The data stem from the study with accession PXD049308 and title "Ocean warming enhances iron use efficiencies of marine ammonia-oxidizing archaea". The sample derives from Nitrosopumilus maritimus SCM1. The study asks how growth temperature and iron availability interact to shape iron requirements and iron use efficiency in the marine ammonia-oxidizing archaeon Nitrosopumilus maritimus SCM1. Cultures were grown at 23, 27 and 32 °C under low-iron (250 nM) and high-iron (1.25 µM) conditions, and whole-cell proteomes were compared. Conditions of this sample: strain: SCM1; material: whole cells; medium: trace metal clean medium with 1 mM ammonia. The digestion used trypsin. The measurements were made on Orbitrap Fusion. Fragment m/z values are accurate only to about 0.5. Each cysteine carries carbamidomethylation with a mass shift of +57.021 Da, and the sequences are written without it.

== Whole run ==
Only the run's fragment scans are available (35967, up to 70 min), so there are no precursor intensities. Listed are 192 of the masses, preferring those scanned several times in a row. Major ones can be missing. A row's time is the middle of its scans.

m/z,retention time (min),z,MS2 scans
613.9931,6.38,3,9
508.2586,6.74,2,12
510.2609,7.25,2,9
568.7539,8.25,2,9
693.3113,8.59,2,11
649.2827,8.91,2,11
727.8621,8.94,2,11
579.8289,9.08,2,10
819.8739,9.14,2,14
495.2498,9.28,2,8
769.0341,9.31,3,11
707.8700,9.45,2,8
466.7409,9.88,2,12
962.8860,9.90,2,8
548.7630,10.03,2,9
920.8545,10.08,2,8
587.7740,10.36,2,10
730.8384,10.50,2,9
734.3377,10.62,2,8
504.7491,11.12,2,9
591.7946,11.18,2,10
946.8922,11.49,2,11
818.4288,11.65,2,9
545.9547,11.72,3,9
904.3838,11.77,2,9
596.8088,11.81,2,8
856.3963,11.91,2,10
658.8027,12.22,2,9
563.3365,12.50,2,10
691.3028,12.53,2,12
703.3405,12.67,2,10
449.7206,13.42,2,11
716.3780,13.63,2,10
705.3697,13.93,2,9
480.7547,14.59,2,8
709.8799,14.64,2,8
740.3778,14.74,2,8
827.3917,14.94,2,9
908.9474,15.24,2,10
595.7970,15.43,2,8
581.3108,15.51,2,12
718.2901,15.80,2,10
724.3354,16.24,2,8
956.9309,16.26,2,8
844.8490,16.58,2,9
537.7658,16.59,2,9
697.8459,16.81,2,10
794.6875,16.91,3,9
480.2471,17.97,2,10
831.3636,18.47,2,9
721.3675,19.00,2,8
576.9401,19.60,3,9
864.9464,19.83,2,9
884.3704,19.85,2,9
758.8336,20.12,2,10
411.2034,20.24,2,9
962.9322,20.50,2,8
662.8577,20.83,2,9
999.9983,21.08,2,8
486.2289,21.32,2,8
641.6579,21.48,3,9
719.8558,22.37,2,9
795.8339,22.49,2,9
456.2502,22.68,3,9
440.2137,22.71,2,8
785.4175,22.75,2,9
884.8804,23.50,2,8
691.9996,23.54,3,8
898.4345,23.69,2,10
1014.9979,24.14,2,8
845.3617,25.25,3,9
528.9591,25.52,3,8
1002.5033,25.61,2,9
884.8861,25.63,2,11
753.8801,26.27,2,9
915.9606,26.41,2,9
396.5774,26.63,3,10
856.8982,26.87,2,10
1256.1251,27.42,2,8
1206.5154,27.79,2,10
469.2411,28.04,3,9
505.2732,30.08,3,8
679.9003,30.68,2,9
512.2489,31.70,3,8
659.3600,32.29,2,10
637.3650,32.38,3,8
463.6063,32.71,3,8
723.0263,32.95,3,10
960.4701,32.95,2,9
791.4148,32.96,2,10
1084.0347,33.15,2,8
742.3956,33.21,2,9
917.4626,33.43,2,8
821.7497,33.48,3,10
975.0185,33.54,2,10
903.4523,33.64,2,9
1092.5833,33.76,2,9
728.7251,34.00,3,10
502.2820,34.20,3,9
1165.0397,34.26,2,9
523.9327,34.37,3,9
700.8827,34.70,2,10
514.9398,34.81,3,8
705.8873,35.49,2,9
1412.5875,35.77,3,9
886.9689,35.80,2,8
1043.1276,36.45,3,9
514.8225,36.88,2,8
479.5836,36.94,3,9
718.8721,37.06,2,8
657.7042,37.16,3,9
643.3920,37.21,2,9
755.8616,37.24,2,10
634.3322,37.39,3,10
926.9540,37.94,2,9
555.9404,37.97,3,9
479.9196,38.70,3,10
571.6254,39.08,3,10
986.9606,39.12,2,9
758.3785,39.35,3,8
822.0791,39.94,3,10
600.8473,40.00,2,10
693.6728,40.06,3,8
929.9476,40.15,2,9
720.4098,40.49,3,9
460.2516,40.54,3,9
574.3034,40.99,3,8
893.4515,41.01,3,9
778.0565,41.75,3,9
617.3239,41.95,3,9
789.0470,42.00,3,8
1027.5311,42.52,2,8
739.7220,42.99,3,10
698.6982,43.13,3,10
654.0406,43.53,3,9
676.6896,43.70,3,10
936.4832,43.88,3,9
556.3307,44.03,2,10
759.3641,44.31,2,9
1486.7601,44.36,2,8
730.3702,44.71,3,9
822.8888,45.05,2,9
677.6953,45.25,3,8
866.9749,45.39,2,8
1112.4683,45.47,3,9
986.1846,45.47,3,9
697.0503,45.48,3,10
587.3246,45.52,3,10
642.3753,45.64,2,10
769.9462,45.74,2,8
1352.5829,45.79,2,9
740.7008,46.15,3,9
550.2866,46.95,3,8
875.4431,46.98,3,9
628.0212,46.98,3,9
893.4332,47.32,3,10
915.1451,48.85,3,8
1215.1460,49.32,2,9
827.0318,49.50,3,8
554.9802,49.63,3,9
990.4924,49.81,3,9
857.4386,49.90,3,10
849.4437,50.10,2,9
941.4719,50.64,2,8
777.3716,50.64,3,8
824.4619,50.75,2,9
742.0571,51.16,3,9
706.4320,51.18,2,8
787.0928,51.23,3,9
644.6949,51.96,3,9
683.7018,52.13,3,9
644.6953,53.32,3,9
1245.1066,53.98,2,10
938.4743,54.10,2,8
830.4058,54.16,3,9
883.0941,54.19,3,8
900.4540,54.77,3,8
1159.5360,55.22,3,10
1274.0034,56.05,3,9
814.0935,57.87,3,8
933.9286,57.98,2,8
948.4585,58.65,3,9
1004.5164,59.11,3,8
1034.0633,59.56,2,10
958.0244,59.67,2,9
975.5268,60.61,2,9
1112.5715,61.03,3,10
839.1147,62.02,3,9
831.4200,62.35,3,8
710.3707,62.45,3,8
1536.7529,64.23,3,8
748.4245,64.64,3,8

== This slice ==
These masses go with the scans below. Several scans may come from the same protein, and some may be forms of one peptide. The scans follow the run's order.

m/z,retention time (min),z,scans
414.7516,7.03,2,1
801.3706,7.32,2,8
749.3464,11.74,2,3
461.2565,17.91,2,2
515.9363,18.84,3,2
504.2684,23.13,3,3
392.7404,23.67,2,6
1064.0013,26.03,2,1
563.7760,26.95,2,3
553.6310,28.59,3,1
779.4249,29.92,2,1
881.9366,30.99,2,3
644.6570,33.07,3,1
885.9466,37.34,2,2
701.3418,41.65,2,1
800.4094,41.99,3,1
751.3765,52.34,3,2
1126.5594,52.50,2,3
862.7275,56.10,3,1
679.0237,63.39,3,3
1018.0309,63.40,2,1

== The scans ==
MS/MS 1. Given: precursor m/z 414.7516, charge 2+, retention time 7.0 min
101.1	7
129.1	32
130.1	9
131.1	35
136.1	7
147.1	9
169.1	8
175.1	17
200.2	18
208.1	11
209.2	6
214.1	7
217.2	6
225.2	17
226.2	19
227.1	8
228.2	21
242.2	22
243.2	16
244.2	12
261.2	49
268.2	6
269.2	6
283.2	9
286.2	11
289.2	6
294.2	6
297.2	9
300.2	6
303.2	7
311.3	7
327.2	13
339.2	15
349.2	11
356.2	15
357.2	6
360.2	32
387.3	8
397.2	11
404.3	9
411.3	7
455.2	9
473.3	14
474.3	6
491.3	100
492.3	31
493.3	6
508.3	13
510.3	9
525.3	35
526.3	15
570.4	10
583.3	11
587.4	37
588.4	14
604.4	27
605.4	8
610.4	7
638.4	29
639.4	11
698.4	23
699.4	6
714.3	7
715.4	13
Annotation: y(2) at 261.2, y(5) at 587.4, y(3) at 360.2, y(1)-H2O at 129.1, y(6)-NH3 at 698.4, b(2) at 242.2, b(2)-NH3 at 225.2, b(3)-NH3 at 339.2, b(3) at 356.2, y(5)+i at 588.4, y(4) at 473.3, y(6) at 715.4, y(5)-NH3 at 570.4, y(1) at 147.1, a(2) at 214.1, y(6)-NH3+i at 699.4, y(5)²⁺ at 294.2, y(4)+i at 474.3
Peptide: LQNIVNK - 99%
Source protein: DNA repair helicase (Nmar_0451, A9A5E8)

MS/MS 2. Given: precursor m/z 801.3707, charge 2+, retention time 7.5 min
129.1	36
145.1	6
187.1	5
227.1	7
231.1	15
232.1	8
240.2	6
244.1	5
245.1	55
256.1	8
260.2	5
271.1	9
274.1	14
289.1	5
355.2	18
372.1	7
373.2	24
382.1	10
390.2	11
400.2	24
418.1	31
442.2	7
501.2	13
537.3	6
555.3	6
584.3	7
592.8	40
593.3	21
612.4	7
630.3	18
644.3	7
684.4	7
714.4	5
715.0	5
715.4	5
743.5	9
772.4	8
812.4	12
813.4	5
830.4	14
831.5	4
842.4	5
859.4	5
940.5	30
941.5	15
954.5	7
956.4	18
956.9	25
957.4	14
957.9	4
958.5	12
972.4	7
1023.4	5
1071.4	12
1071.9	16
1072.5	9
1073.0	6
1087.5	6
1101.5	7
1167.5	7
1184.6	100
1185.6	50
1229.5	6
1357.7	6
Annotation: y(10) at 1184.6, y(2) at 245.1, y(10)+i at 1185.6, y(10)²⁺ at 592.8, b(5) at 418.1, y(3) at 373.2, b(5)-H2O at 400.2, y(3)-H2O at 355.2, y(5) at 630.3, y(7) at 830.4, y(4) at 501.2, y(7)-H2O at 812.4, y(8) at 958.5, a(5) at 390.2, y(6) at 743.5, b(4)-H2O at 271.1, b(8) at 772.4, b(3) at 232.1, b(7) at 644.3, y(2)-H2O at 227.1, b(10)-H2O at 954.5, b(11) at 1101.5, y(5)-H2O at 612.4, y(10)-NH3 at 1167.5, b(10) at 972.4, y(9) at 1087.5, b(13) at 1357.7, b(12) at 1229.5, b(2) at 145.1, b(4) at 289.1, b(9) at 859.4, b(9)-NH3 at 842.4, y(7)+i at 831.5
Peptide: SGSGEPEQSIEQKPE - 99%
Source protein: Sodium/hydrogen exchanger (Nmar_0581, A9A264)

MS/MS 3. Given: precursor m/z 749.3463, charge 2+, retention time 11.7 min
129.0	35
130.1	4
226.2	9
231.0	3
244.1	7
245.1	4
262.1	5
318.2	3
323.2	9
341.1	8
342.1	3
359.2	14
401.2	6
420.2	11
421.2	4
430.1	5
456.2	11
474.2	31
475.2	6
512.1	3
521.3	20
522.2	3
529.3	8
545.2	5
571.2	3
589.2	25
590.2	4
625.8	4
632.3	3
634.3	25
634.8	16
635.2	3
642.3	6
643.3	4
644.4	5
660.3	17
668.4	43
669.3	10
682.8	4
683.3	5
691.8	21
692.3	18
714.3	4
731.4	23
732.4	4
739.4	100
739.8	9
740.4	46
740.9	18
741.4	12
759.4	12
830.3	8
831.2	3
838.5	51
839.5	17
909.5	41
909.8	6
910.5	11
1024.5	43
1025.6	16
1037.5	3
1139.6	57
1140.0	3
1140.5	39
Annotation: y(7) at 739.4, y(11) at 1139.6, y(8) at 838.5, y(10) at 1024.5, y(6) at 668.4, y(9) at 909.5, b(4) at 474.2, y(12)²⁺ at 634.3, b(5) at 589.2, a(7) at 731.4, y(13)²⁺ at 691.8, y(5) at 521.3, y(8)+i at 839.5, b(6) at 660.3, y(10)+i at 1025.6, b(3) at 359.2, b(7) at 759.4, y(4) at 420.2, b(4)-H2O at 456.2, y(6)+i at 669.3, b(3)-H2O at 341.1, b(8) at 830.3, y(2)-H2O at 244.1, b(6)-H2O at 642.3, b(4)+i at 475.2, y(2) at 262.1, b(5)+i at 590.2, y(4)+i at 421.2, y(13)-H2O²⁺ at 682.8, b(5)-H2O at 571.2, a(6) at 632.3, b(8)+i at 831.2, b(2) at 231.0, y(5)+i at 522.2
Peptide: DDKDDAVAFTGTSR - 99%
Source protein: DNA repair helicase (Nmar_0451, A9A5E8)

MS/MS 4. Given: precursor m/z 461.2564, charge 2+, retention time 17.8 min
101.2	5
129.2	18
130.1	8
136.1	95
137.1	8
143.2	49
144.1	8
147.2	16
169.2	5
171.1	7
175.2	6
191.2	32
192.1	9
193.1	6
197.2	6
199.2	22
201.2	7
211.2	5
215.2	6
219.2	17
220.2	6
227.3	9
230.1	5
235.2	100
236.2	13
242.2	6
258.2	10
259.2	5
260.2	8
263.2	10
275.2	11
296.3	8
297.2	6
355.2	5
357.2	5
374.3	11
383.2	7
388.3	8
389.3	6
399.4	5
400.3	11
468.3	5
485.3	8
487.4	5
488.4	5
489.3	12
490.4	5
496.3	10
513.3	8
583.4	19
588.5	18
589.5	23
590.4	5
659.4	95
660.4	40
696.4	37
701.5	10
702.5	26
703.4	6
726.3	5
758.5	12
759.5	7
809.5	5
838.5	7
Annotation: a(2) at 235.2, y(6) at 659.4, y(6)+i at 660.4, y(1)-H2O at 129.2, y(1) at 147.2, y(7) at 758.5, y(4) at 489.3, y(3) at 374.3, b(2) at 263.2, y(2) at 260.2, y(7)+i at 759.5, y(2)-H2O at 242.2, y(4)+i at 490.4, y(3)-NH3 at 357.2
Peptide: YVGIDNLK - 99%
Source protein: Probable endonuclease 4 (nfo, A9A555)

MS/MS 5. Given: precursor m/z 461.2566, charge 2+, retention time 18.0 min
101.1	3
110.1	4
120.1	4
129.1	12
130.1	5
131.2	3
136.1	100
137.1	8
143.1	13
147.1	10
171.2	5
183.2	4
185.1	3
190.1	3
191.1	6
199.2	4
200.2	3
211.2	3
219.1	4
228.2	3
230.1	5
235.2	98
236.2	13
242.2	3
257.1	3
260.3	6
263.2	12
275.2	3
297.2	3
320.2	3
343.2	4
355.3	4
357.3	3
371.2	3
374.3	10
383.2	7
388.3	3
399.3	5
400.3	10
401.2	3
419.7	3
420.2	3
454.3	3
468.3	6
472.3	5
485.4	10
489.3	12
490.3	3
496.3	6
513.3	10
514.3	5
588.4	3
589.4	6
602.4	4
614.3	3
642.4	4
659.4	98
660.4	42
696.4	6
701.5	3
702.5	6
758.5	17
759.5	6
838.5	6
Same precursor as scan 4 and at about the same time. Shared peaks include that scan's b(2), y(1), y(2), y(3), y(4), y(6) and y(7).
Annotation: a(2) at 235.2, y(6) at 659.4, y(6)+i at 660.4, y(7) at 758.5, b(2) at 263.2, y(4) at 489.3, y(1)-H2O at 129.1, y(1) at 147.1, y(3) at 374.3, y(2) at 260.3, y(7)+i at 759.5, y(4)-NH3 at 472.3, y(5) at 602.4, y(6)-NH3 at 642.4, y(2)-H2O at 242.2, y(3)-NH3 at 357.3, b(3) at 320.2, y(4)+i at 490.3
Peptide: YVGIDNLK - 99%
Source protein: Probable endonuclease 4 (nfo, A9A555)

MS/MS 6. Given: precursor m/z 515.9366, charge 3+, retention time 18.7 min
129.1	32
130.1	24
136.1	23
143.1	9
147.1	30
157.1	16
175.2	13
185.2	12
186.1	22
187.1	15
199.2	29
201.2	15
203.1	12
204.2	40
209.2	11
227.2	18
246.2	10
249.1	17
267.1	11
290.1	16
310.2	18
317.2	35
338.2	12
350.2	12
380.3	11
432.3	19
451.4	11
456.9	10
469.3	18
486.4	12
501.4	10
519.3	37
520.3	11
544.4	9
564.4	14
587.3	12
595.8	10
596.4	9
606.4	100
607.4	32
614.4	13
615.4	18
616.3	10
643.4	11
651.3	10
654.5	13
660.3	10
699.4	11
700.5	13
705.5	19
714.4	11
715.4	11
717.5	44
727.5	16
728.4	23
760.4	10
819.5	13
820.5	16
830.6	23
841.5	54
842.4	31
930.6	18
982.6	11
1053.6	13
Annotation: y(6) at 606.4, b(7) at 841.5, y(2) at 204.2, y(5) at 519.3, y(3) at 317.2, y(1)-H2O at 129.1, y(6)+i at 607.4, b(7)+i at 842.4, y(1) at 147.1, a(2) at 199.2, immonium Y at 136.1, y(2)-H2O at 186.1, y(7) at 705.5, y(4) at 432.3, b(2) at 227.2, b(11)²⁺ at 615.4, b(6) at 727.5, b(5) at 564.4, y(10) at 1053.6, y(8) at 819.5, b(13)²⁺ at 700.5, b(3)-H2O at 338.2, y(5)+i at 520.3, a(6) at 699.4, y(9) at 982.6, y(5)-H2O at 501.4, y(11)²⁺ at 595.8, y(12)²⁺ at 660.3
Peptide: ILEHAYNVSSDLGK - 99%
Source protein: DNA ligase (lig, A9A3K1)

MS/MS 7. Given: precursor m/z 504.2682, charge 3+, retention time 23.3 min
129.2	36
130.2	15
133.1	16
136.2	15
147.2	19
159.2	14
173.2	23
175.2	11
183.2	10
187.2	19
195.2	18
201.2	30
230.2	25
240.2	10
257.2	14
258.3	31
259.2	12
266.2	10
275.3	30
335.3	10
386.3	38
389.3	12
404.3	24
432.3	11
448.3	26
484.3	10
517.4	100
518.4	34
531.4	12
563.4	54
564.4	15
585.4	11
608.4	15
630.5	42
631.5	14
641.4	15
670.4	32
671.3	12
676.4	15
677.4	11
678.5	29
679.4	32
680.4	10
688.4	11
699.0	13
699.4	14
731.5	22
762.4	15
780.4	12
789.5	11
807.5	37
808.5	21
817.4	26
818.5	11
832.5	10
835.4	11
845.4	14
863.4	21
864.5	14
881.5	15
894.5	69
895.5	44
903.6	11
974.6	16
Annotation: y(4) at 517.4, y(5) at 630.5, y(3)-H2O at 386.3, y(1)-H2O at 129.2, y(4)+i at 518.4, b(8) at 679.4, y(2)-NH3 at 258.3, y(2) at 275.3, b(3) at 230.2, y(3) at 404.3, y(6) at 731.5, b(10)-H2O at 863.4, y(1) at 147.2, y(9) at 974.6, b(7) at 608.4, b(9)-H2O at 762.4, y(12)²⁺ at 641.4, b(10) at 881.5, y(2)-H2O at 257.2, b(10)-H2O+i at 864.5, y(5)+i at 631.5, y(13)²⁺ at 699.0, b(9) at 780.4, b(10)-H2O²⁺ at 432.3, y(8) at 903.6, b(8)+i at 680.4, y(7) at 832.5
Peptide: GGDLGHAATTILEQK - 99%
Source protein: DNA ligase (lig, A9A3K1)

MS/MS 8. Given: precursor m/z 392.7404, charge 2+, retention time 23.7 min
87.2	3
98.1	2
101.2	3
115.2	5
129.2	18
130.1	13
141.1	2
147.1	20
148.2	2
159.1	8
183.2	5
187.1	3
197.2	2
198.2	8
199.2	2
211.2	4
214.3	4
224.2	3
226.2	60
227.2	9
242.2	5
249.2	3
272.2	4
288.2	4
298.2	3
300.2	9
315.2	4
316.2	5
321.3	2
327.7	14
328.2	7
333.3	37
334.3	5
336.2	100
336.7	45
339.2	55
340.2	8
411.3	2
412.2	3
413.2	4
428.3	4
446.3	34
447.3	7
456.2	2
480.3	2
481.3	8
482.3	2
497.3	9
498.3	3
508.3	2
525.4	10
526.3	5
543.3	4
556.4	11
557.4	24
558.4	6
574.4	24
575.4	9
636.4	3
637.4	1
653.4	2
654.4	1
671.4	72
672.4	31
Annotation: nothing assigned
Peptide: unassigned

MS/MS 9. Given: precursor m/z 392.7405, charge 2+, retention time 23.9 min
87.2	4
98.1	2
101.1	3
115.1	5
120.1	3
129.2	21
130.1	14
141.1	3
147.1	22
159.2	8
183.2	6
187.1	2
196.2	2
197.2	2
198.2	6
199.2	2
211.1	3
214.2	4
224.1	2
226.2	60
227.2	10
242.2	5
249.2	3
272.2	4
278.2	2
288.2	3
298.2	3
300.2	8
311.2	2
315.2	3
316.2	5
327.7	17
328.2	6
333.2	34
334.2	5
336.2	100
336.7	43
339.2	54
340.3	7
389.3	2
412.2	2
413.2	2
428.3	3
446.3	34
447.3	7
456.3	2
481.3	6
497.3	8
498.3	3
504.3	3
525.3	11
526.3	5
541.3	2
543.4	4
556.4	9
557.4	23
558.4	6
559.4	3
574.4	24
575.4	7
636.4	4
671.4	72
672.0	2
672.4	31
Annotation: nothing assigned
Peptide: no peptide assigned

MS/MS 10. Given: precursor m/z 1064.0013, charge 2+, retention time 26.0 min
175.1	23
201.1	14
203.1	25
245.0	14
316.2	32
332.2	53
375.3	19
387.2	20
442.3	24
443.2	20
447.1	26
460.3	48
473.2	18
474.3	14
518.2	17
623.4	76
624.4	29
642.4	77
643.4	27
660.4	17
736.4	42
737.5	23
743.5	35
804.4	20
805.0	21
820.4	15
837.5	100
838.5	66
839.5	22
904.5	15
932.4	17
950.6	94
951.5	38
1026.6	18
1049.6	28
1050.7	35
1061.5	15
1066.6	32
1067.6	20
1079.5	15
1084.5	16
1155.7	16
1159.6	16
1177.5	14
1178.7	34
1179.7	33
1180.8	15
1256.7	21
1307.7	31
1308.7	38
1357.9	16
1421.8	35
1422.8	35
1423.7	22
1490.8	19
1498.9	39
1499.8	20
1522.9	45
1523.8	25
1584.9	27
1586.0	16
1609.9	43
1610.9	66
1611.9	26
Annotation: y(7) at 837.5, y(8) at 950.6, y(5) at 623.4, y(7)+i at 838.5, y(3) at 332.2, y(4) at 460.3, y(13) at 1522.9, y(14) at 1609.9, y(6) at 736.4, y(8)+i at 951.5, y(12) at 1421.8, y(12)+i at 1422.8, y(10) at 1178.7, y(11) at 1307.7, y(5)+i at 624.4, y(9) at 1049.6, b(4) at 447.1, b(2) at 203.1, y(13)+i at 1523.8, y(4)-H2O at 442.3, y(6)+i at 737.5, a(2) at 175.1, b(9)-NH3 at 932.4, b(5) at 518.2, b(8) or y(7)-NH3 at 820.4, b(10)-NH3 at 1061.5, b(11) at 1177.5
Peptide: MAEDASTNEEVITLYQGQK - 99%
Source protein: DNA ligase (lig, A9A3K1)

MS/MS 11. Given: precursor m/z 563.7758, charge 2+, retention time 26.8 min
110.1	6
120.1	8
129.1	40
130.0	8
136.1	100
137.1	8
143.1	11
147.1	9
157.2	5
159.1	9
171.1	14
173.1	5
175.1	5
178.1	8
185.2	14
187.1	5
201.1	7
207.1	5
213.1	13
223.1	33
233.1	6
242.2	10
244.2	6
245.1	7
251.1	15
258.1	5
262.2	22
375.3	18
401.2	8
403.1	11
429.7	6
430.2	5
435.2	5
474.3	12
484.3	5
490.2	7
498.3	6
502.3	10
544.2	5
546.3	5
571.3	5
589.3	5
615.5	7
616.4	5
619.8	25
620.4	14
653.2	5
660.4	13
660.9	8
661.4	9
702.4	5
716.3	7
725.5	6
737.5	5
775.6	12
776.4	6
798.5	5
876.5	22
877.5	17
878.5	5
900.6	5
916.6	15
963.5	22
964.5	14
Annotation: a(2) at 223.1, y(7) at 876.5, y(2) at 262.2, y(8) at 963.5, y(3) at 375.3, b(2) at 251.1, y(8)+i at 964.5, y(5) at 660.4, y(4) at 474.3, y(6) at 775.6, immonium W at 159.1, y(2)-NH3 at 245.1, b(2)-H2O at 233.1, y(6)+i at 776.4, y(2)-H2O at 244.2, b(5) at 653.2
Peptide: YSTDWVLKD - 99%
Source protein: DNA repair helicase (Nmar_0451, A9A5E8)

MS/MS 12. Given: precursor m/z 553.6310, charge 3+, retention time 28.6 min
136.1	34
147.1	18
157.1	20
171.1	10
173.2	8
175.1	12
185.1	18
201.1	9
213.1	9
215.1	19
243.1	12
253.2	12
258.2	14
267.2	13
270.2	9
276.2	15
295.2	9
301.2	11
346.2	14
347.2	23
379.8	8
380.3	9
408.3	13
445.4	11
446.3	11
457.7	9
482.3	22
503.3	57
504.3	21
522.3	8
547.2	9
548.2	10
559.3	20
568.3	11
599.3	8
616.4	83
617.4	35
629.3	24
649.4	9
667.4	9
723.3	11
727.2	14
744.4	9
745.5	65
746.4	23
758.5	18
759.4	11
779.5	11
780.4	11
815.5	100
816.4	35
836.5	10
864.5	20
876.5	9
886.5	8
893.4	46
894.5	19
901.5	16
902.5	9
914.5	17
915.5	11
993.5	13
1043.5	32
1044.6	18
Annotation: b(7) at 815.5, y(6) at 616.4, y(7) at 745.5, y(5) at 503.3, y(6)+i at 617.4, b(7)+i at 816.4, b(2)²⁺ at 136.1, b(9) at 1043.5, b(5) at 629.3, y(7)+i at 746.4, y(3) at 347.2, b(4) at 482.3, y(5)+i at 504.3, y(1) at 147.1, b(9)+i at 1044.6, b(6) at 758.5, b(8) at 914.5, y(9) at 901.5, y(2) at 276.2, y(2)-H2O at 258.2, b(7)²⁺ at 408.3, b(2)-NH3 at 253.2, y(4) at 446.3, b(8)+i at 915.5, b(6)+i at 759.4, b(8)²⁺ at 457.7, y(9)+i at 902.5, b(2) at 270.2, y(6)-NH3 at 599.3, b(9)²⁺ at 522.3, b(6)²⁺ at 379.8
Peptide: LRPDFEGVELGVAEK - 99%
Source protein: DNA ligase (lig, A9A3K1)

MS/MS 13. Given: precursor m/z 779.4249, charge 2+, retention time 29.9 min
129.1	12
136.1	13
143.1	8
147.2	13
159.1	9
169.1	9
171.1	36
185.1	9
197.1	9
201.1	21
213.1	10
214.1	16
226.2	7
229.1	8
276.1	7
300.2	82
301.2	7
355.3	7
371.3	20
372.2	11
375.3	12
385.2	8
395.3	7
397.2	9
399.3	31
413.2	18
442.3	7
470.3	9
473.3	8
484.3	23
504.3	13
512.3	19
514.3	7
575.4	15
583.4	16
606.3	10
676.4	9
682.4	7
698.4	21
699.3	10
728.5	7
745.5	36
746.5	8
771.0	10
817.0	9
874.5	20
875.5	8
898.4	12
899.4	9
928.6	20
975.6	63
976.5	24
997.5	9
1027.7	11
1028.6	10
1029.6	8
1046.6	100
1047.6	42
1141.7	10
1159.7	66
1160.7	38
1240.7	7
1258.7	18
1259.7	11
Annotation: y(10) at 1046.6, b(3) at 300.2, y(11) at 1159.7, y(9) at 975.6, y(10)+i at 1047.6, y(11)+i at 1160.7, b(2) at 171.1, y(7) at 745.5, b(4) at 399.3, y(9)+i at 976.5, a(5) at 484.3, y(8) at 874.5, a(4) at 371.3, b(5) at 512.3, y(12) at 1258.7, b(6) at 583.4, y(5) at 575.4, y(4) at 504.3, y(1) at 147.2, y(3) at 375.3, y(1)-H2O at 129.1, y(12)+i at 1259.7, y(11)-H2O at 1141.7, y(7)+i at 746.5, y(8)+i at 875.5, a(2) at 143.1, y(2) at 276.1, y(7)-NH3 at 728.5, y(12)-H2O at 1240.7
Peptide: VAEVLATEGLAEVEK - 99%
Source protein: DNA ligase (lig, A9A3K1)

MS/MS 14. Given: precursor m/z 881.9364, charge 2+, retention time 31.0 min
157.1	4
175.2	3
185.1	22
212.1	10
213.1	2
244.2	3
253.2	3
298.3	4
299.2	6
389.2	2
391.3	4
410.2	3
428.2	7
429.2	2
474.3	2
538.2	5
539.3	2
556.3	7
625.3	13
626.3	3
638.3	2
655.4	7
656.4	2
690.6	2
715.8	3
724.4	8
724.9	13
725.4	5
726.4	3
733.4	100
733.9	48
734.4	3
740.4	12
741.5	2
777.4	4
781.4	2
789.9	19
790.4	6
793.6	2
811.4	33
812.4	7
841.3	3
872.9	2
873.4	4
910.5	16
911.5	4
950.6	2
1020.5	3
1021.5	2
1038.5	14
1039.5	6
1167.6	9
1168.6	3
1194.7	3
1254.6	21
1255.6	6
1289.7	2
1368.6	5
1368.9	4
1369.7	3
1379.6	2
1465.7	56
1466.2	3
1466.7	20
Annotation: y(13)²⁺ at 733.4, y(13) at 1465.7, y(7) at 811.4, b(2) at 185.1, y(11) at 1254.6, y(14)²⁺ at 789.9, y(8) at 910.5, y(9) at 1038.5, y(5) at 625.3, y(6) at 740.4, y(10) at 1167.6, y(13)-H2O²⁺ at 724.4, y(7)+i at 812.4, y(11)+i at 1255.6, y(9)+i at 1039.5, b(7) at 725.4, y(4) at 538.2, y(12) at 1368.6, y(8)+i at 911.5, b(3) at 298.3, y(3) at 391.3, y(1) at 175.2, y(5)+i at 626.3, y(9)-H2O at 1020.5, y(10)+i at 1168.6, b(7)+i at 726.4, y(4)+i at 539.3, y(6)+i at 741.5
Peptide: IAIPNSEQVADSFSER - 99%
Source protein: DNA repair helicase (Nmar_0451, A9A5E8)

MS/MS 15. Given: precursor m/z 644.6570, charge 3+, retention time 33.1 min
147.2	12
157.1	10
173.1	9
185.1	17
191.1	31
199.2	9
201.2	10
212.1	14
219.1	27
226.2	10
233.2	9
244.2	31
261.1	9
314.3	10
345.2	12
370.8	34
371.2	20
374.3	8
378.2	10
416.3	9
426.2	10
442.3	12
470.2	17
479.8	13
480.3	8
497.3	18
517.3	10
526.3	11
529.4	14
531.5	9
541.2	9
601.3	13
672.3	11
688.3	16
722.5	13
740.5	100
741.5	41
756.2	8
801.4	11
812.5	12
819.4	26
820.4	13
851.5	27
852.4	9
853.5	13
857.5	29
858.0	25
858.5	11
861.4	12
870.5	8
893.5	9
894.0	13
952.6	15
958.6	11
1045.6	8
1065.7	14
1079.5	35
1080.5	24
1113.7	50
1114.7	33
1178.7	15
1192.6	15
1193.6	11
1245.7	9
Annotation: y(7) at 740.5, y(10) at 1113.7, y(7)+i at 741.5, b(9) at 1079.5, y(7)²⁺ at 370.8, y(10)+i at 1114.7, a(2) at 191.1, y(2) at 244.2, y(15)²⁺ at 857.5, b(2) at 219.1, b(7) at 819.4, b(9)+i at 1080.5, b(6) at 688.3, b(10) at 1192.6, y(5) at 529.4, y(7)-H2O at 722.5, y(8) at 853.5, b(7)+i at 820.4, y(1) at 147.2, y(3) at 345.2, b(10)+i at 1193.6, b(7)-H2O at 801.4, y(2)-H2O at 226.2, b(2)-H2O at 201.2, b(9)-H2O²⁺ at 531.5, y(4) at 416.3, b(4) at 480.3
Peptide: FATCAHMPYLPNLATPK - 99%
Source protein: Probable endonuclease 4 (nfo, A9A555)

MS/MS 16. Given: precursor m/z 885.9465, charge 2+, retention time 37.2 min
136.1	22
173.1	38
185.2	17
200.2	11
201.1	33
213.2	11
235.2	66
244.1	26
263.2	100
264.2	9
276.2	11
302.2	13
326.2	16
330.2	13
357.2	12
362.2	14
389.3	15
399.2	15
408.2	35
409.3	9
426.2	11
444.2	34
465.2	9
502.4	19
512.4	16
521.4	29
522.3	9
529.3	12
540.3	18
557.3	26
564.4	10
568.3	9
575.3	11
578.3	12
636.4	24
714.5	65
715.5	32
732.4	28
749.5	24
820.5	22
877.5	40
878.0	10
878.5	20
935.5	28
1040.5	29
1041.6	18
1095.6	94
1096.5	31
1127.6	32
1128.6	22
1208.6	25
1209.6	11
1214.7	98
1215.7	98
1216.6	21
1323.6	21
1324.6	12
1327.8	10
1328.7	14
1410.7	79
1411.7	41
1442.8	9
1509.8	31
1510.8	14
Annotation: y(10) at 1214.7, y(6) at 714.5, y(7) at 877.5, a(2) at 173.1, b(4) at 444.2, b(2) at 201.1, y(6)+i at 715.5, y(9) at 1127.6, y(8) at 1040.5, b(5) at 557.3, y(9)+i at 1128.6, immonium Y at 136.1, y(4) at 502.4, b(5)-NH3 at 540.3, y(8)+i at 1041.6, y(3) at 389.3, b(3) at 330.2, a(3) at 302.2, a(5) at 529.3, b(4)-H2O at 426.2, y(2) at 276.2, y(9)²⁺ at 564.4, y(11) at 1327.8
Peptide: SLENISSYYPDIIEK - 99%
Source protein: DNA ligase (lig, A9A3K1)

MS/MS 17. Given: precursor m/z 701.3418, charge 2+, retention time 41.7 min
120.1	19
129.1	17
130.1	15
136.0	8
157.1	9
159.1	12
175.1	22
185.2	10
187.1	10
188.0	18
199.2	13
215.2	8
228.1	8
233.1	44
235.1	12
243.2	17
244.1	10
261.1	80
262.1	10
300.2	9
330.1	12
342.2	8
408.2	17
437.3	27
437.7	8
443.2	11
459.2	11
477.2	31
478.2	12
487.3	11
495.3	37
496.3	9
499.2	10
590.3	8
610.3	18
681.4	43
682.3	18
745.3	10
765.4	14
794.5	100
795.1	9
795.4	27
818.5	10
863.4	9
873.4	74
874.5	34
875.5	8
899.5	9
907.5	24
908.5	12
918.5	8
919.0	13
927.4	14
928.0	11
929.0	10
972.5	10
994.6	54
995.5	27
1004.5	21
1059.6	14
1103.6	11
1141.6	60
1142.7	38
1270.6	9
Annotation: y(7) at 794.5, b(2) or y(2) at 261.1, y(10) at 1141.6, y(9) at 994.6, a(2) at 233.1, y(6) at 681.4, y(10)+i at 1142.7, y(4) or b(4) at 495.3, b(4)-H2O at 477.2, y(9)+i at 995.5, y(8) at 907.5, immonium F at 120.1, y(5) at 610.3, y(6)+i at 682.3, b(3) or y(3) at 408.2, b(2)-H2O or y(2)-H2O at 243.2, y(1)-H2O at 129.1, y(8)+i at 908.5, b(4)-H2O+i at 478.2, y(11) at 1270.6, b(5)-H2O at 590.3
Peptide: MEFSILADSFNK - 99%
Source protein: DNA ligase (lig, A9A3K1)

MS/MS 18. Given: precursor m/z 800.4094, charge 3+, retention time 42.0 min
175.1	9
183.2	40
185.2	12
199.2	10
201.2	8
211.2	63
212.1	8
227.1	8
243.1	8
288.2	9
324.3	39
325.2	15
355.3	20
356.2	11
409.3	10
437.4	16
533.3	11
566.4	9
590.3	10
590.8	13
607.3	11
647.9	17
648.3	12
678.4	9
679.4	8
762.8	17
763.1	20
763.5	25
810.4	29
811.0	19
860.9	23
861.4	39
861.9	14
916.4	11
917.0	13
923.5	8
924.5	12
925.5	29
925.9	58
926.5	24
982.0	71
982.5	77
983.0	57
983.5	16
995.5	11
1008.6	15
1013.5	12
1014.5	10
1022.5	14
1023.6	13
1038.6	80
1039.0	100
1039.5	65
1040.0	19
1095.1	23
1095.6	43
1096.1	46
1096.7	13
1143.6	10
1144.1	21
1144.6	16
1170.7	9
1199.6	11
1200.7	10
Annotation: y(17)²⁺ at 1038.6, y(16)²⁺ at 982.0, b(2) at 211.2, y(15)²⁺ at 925.9, a(2) at 183.2, b(3) at 324.3, y(13)²⁺ at 810.4, y(14)²⁺ at 860.9, y(18)²⁺ at 1095.1, y(10)²⁺ at 647.9, b(4) at 437.4, y(19)²⁺ at 1143.6, y(9)²⁺ at 590.3, a(4) at 409.3, y(5) at 678.4, y(1) at 175.1, y(2) at 288.2
Peptide: IPIILETPIDDDRDDFENIR - 99%
Source protein: Probable endonuclease 4 (nfo, A9A555)

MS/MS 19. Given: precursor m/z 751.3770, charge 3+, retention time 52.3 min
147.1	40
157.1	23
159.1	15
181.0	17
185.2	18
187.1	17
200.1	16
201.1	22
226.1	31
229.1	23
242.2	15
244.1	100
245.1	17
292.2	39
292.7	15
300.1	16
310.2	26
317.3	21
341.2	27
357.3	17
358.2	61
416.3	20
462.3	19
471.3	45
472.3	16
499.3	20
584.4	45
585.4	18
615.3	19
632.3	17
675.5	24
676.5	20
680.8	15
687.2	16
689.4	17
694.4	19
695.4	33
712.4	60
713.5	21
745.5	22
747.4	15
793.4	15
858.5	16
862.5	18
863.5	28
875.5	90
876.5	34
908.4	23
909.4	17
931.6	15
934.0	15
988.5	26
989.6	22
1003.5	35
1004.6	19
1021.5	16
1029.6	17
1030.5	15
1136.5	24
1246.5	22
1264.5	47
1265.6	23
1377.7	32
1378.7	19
Annotation: y(2) at 244.1, y(7) at 875.5, y(3) at 358.2, y(6) at 712.4, b(12) at 1264.5, y(5) at 584.4, y(4) at 471.3, y(1) at 147.1, y(7)+i at 876.5, y(6)-NH3 at 695.4, b(13) at 1377.7, y(2)-H2O at 226.1, y(3)-NH3 at 341.2, y(8) at 988.5, b(11) at 1136.5, b(9) at 908.4, b(2) at 157.1, b(12)+i at 1265.6, precursor-H2O³⁺ at 745.5, b(12)-H2O at 1246.5, y(6)+i at 713.5, b(13)+i at 1378.7, y(6)-H2O at 694.4, b(5) at 462.3, y(5)+i at 585.4, b(13)²⁺ at 689.4, b(9)+i at 909.4, y(7)-NH3 at 858.5, y(4)+i at 472.3, b(10) at 1021.5, b(8) at 793.4, y(5)²⁺ at 292.7
Peptide: VGTGFSDEDLDQLYQILNPK - 99%
Source protein: DNA ligase (lig, A9A3K1)

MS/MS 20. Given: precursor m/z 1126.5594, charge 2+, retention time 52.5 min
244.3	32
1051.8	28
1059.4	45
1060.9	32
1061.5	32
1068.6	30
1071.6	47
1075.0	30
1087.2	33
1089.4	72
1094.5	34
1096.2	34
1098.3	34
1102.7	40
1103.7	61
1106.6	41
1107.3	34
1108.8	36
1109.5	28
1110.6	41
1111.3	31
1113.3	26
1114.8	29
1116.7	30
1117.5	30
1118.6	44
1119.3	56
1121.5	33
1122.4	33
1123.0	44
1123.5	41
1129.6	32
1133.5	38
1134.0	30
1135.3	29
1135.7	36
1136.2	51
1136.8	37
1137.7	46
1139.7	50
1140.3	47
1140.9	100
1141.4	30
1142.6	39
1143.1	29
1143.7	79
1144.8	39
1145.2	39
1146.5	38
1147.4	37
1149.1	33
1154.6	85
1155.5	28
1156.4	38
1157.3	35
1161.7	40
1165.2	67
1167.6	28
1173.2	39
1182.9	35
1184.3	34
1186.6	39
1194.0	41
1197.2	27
Annotation: y(2) at 244.3, y(9) at 1116.7
Peptide: VGTGFSDEDLDQLYQILNPK - 60%
Source protein: DNA ligase (lig, A9A3K1), if the peptide is right

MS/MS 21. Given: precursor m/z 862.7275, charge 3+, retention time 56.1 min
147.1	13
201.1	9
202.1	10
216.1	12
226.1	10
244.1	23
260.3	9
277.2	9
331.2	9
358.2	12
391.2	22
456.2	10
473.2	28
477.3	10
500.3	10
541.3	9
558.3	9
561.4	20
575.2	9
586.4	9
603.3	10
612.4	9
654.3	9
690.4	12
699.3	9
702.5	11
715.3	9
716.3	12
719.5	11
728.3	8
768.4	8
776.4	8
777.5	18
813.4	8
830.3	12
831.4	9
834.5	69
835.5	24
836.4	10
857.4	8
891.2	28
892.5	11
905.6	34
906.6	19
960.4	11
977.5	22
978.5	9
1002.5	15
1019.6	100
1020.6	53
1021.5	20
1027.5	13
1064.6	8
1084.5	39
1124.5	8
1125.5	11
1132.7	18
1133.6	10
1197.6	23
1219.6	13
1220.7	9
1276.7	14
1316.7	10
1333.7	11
Annotation: y(10) at 1019.6, y(8) at 834.5, y(10)+i at 1020.6, y(9) at 905.6, b(4) at 473.2, y(8)+i at 835.5, b(2) at 244.1, b(8) at 977.5, y(3) at 391.2, y(5) at 561.4, y(9)+i at 906.6, y(11) at 1132.7, y(7) at 777.5, y(12) at 1219.6, y(1) at 147.1, a(2) at 216.1, b(3) at 358.2, b(7) at 830.3, y(6) at 690.4, y(13) at 1333.7, b(8)-NH3 at 960.4, y(13)-NH3 at 1316.7, b(2)-H2O at 226.1, y(11)+i at 1133.6, b(5) at 586.4, y(2) at 260.3, b(6) at 715.3, b(8)+i at 978.5, b(9) at 1124.5, b(7)-NH3 at 813.4
Peptide: NENDIEDFFENSINAGSEGLMLK - 99%
Source protein: DNA ligase (lig, A9A3K1)

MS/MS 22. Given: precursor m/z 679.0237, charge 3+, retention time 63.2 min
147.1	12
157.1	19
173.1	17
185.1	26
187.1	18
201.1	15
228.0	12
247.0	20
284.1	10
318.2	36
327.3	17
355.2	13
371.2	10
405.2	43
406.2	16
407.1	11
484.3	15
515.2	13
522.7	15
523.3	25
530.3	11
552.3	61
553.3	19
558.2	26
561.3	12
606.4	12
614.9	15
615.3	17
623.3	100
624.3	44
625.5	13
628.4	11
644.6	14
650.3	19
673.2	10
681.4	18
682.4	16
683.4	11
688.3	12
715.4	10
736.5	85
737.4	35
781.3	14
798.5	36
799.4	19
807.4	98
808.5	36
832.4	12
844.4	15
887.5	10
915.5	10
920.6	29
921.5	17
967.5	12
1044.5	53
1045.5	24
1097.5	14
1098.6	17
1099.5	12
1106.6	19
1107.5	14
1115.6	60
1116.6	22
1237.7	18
Annotation: y(6) at 623.3, y(8) at 807.4, y(7) at 736.5, y(5) at 552.3, b(11) at 1115.6, b(10) at 1044.5, y(6)+i at 624.3, y(4) at 405.2, y(8)+i at 808.5, b(8) at 798.5, y(3) at 318.2, y(7)+i at 737.4, y(9) at 920.6, b(11)²⁺ at 558.2, b(10)+i at 1045.5, b(11)+i at 1116.6, y(11) at 1106.6, b(8)+i at 799.4, y(5)+i at 553.3, b(13)²⁺ at 650.3, y(12) at 1237.7, b(7)-H2O at 681.4, y(9)+i at 921.5, a(4) at 327.3, b(12)²⁺ at 615.3, y(4)+i at 406.2, b(10)²⁺ at 522.7, b(5) at 484.3, b(11)-H2O at 1097.5, y(11)+i at 1107.5, b(4) at 355.2, y(1) at 147.1, precursor-H2O³⁺ at 673.2, b(3) at 284.1
Peptide: LGIAENTVMDALALAFSGNK - 99%
Source protein: DNA ligase (lig, A9A3K1)

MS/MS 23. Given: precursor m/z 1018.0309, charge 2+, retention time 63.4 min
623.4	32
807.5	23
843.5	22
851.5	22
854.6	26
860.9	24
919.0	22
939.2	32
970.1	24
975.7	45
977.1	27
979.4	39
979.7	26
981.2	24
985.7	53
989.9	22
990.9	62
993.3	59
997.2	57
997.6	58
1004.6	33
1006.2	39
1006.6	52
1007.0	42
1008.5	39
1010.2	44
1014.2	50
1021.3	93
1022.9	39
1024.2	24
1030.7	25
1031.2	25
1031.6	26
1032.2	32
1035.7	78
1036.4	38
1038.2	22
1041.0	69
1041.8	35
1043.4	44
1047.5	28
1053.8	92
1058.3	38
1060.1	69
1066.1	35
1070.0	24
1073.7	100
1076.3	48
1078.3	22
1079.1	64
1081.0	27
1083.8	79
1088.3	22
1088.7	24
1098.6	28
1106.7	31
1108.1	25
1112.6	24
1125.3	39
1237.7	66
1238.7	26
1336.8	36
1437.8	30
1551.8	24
The same neutral mass as scan 22, in a different charge state and at about the same time. Recurring here: that scan's y(6), y(8), y(11) and y(12).
Annotation: y(12) at 1237.7, y(13) at 1336.8, y(6) at 623.4, y(11) at 1106.7, y(14) at 1437.8, b(11)-NH3 at 1098.6, y(12)+i at 1238.7, y(11)-H2O at 1088.7, y(15) at 1551.8, y(8) at 807.5
Peptide: LGIAENTVMDALALAFSGNK - 90%
Source protein: DNA ligase (lig, A9A3K1)

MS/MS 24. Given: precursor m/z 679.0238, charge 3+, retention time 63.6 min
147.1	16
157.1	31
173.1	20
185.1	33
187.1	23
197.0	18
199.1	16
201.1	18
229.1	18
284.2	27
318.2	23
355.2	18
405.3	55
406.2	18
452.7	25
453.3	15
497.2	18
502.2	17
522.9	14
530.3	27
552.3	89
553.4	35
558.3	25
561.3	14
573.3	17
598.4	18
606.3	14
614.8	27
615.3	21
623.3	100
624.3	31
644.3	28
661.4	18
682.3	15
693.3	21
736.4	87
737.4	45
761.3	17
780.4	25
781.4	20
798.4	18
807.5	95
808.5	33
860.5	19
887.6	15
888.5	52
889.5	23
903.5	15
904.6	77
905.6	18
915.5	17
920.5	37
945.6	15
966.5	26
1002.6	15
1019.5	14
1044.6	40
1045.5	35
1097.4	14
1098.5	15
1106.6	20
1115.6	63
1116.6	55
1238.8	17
Same precursor as scan 22 and at about the same time. Recurring here: scan 22's y(3), y(4), y(5), y(6), y(7), y(8), y(9) and y(11).
Annotation: y(6) at 623.3, y(8) at 807.5, y(5) at 552.3, y(7) at 736.4, b(11) at 1115.6, b(11)+i at 1116.6, y(4) at 405.3, y(7)+i at 737.4, b(10) at 1044.6, y(9) at 920.5, y(5)+i at 553.4, y(8)+i at 808.5, y(6)+i at 624.3, b(12)²⁺ at 614.8, b(3) at 284.2, b(11)²⁺ at 558.3, b(8)-H2O at 780.4, y(3) at 318.2, y(11) at 1106.6, b(8) at 798.4, b(4) at 355.2, b(6) at 598.4, y(4)+i at 406.2, y(1) at 147.1, b(11)-NH3 at 1098.5, y(9)-NH3 at 903.5, b(7)-NH3 at 682.3, b(10)²⁺ at 522.9, y(6)-NH3 or b(12)-H2O²⁺ at 606.3
Peptide: LGIAENTVMDALALAFSGNK - 99%
Source protein: DNA ligase (lig, A9A3K1)

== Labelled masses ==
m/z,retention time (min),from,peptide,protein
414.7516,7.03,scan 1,LQNIVNK,DNA repair helicase (A9A5E8)
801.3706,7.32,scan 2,SGSGEPEQSIEQKPE,Sodium/hydrogen exchanger (A9A264)
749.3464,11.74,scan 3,DDKDDAVAFTGTSR,DNA repair helicase (A9A5E8)
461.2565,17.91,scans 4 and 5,YVGIDNLK,nfo
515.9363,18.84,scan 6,ILEHAYNVSSDLGK,lig
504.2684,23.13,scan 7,GGDLGHAATTILEQK,lig
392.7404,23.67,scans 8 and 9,not assigned,-
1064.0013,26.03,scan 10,MAEDASTNEEVITLYQGQK,lig
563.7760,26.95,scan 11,YSTDWVLKD,DNA repair helicase (A9A5E8)
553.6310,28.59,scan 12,LRPDFEGVELGVAEK,lig
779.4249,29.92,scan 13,VAEVLATEGLAEVEK,lig
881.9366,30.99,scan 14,IAIPNSEQVADSFSER,DNA repair helicase (A9A5E8)
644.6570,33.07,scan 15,FATCAHMPYLPNLATPK,nfo
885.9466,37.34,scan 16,SLENISSYYPDIIEK,lig
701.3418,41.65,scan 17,MEFSILADSFNK,lig
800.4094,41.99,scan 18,IPIILETPIDDDRDDFENIR,nfo
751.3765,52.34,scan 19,VGTGFSDEDLDQLYQILNPK,lig
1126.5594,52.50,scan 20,VGTGFSDEDLDQLYQILNPK (uncertain),"lig, if the peptide is right"
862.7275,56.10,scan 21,NENDIEDFFENSINAGSEGLMLK,lig
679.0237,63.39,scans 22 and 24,LGIAENTVMDALALAFSGNK,lig
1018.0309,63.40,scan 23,LGIAENTVMDALALAFSGNK,lig

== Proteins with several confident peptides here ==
- Scans 1, 3, 11 and 14: 4 peptides of DNA repair helicase (Nmar_0451, A9A5E8). These scans cover residues 104-110, 117-132, 138-151 and 210-218 of its 218 residues.
- Scans 4, 5, 15 and 18: 3 peptides of Probable endonuclease 4 (nfo, A9A555). These scans cover residues 63-79, 204-211 and 254-273 of its 279 residues.
- Scans 6, 7, 10, 12, 13, 16, 17, 19, 21, 22, 23 and 24: 10 peptides of DNA ligase (lig, A9A3K1). These scans cover residues 1-12, 49-63, 87-101, 164-183, 188-216, 273-287, 384-406, 475-494 and 561-579 of its 588 residues. Scan 20 may belong here too.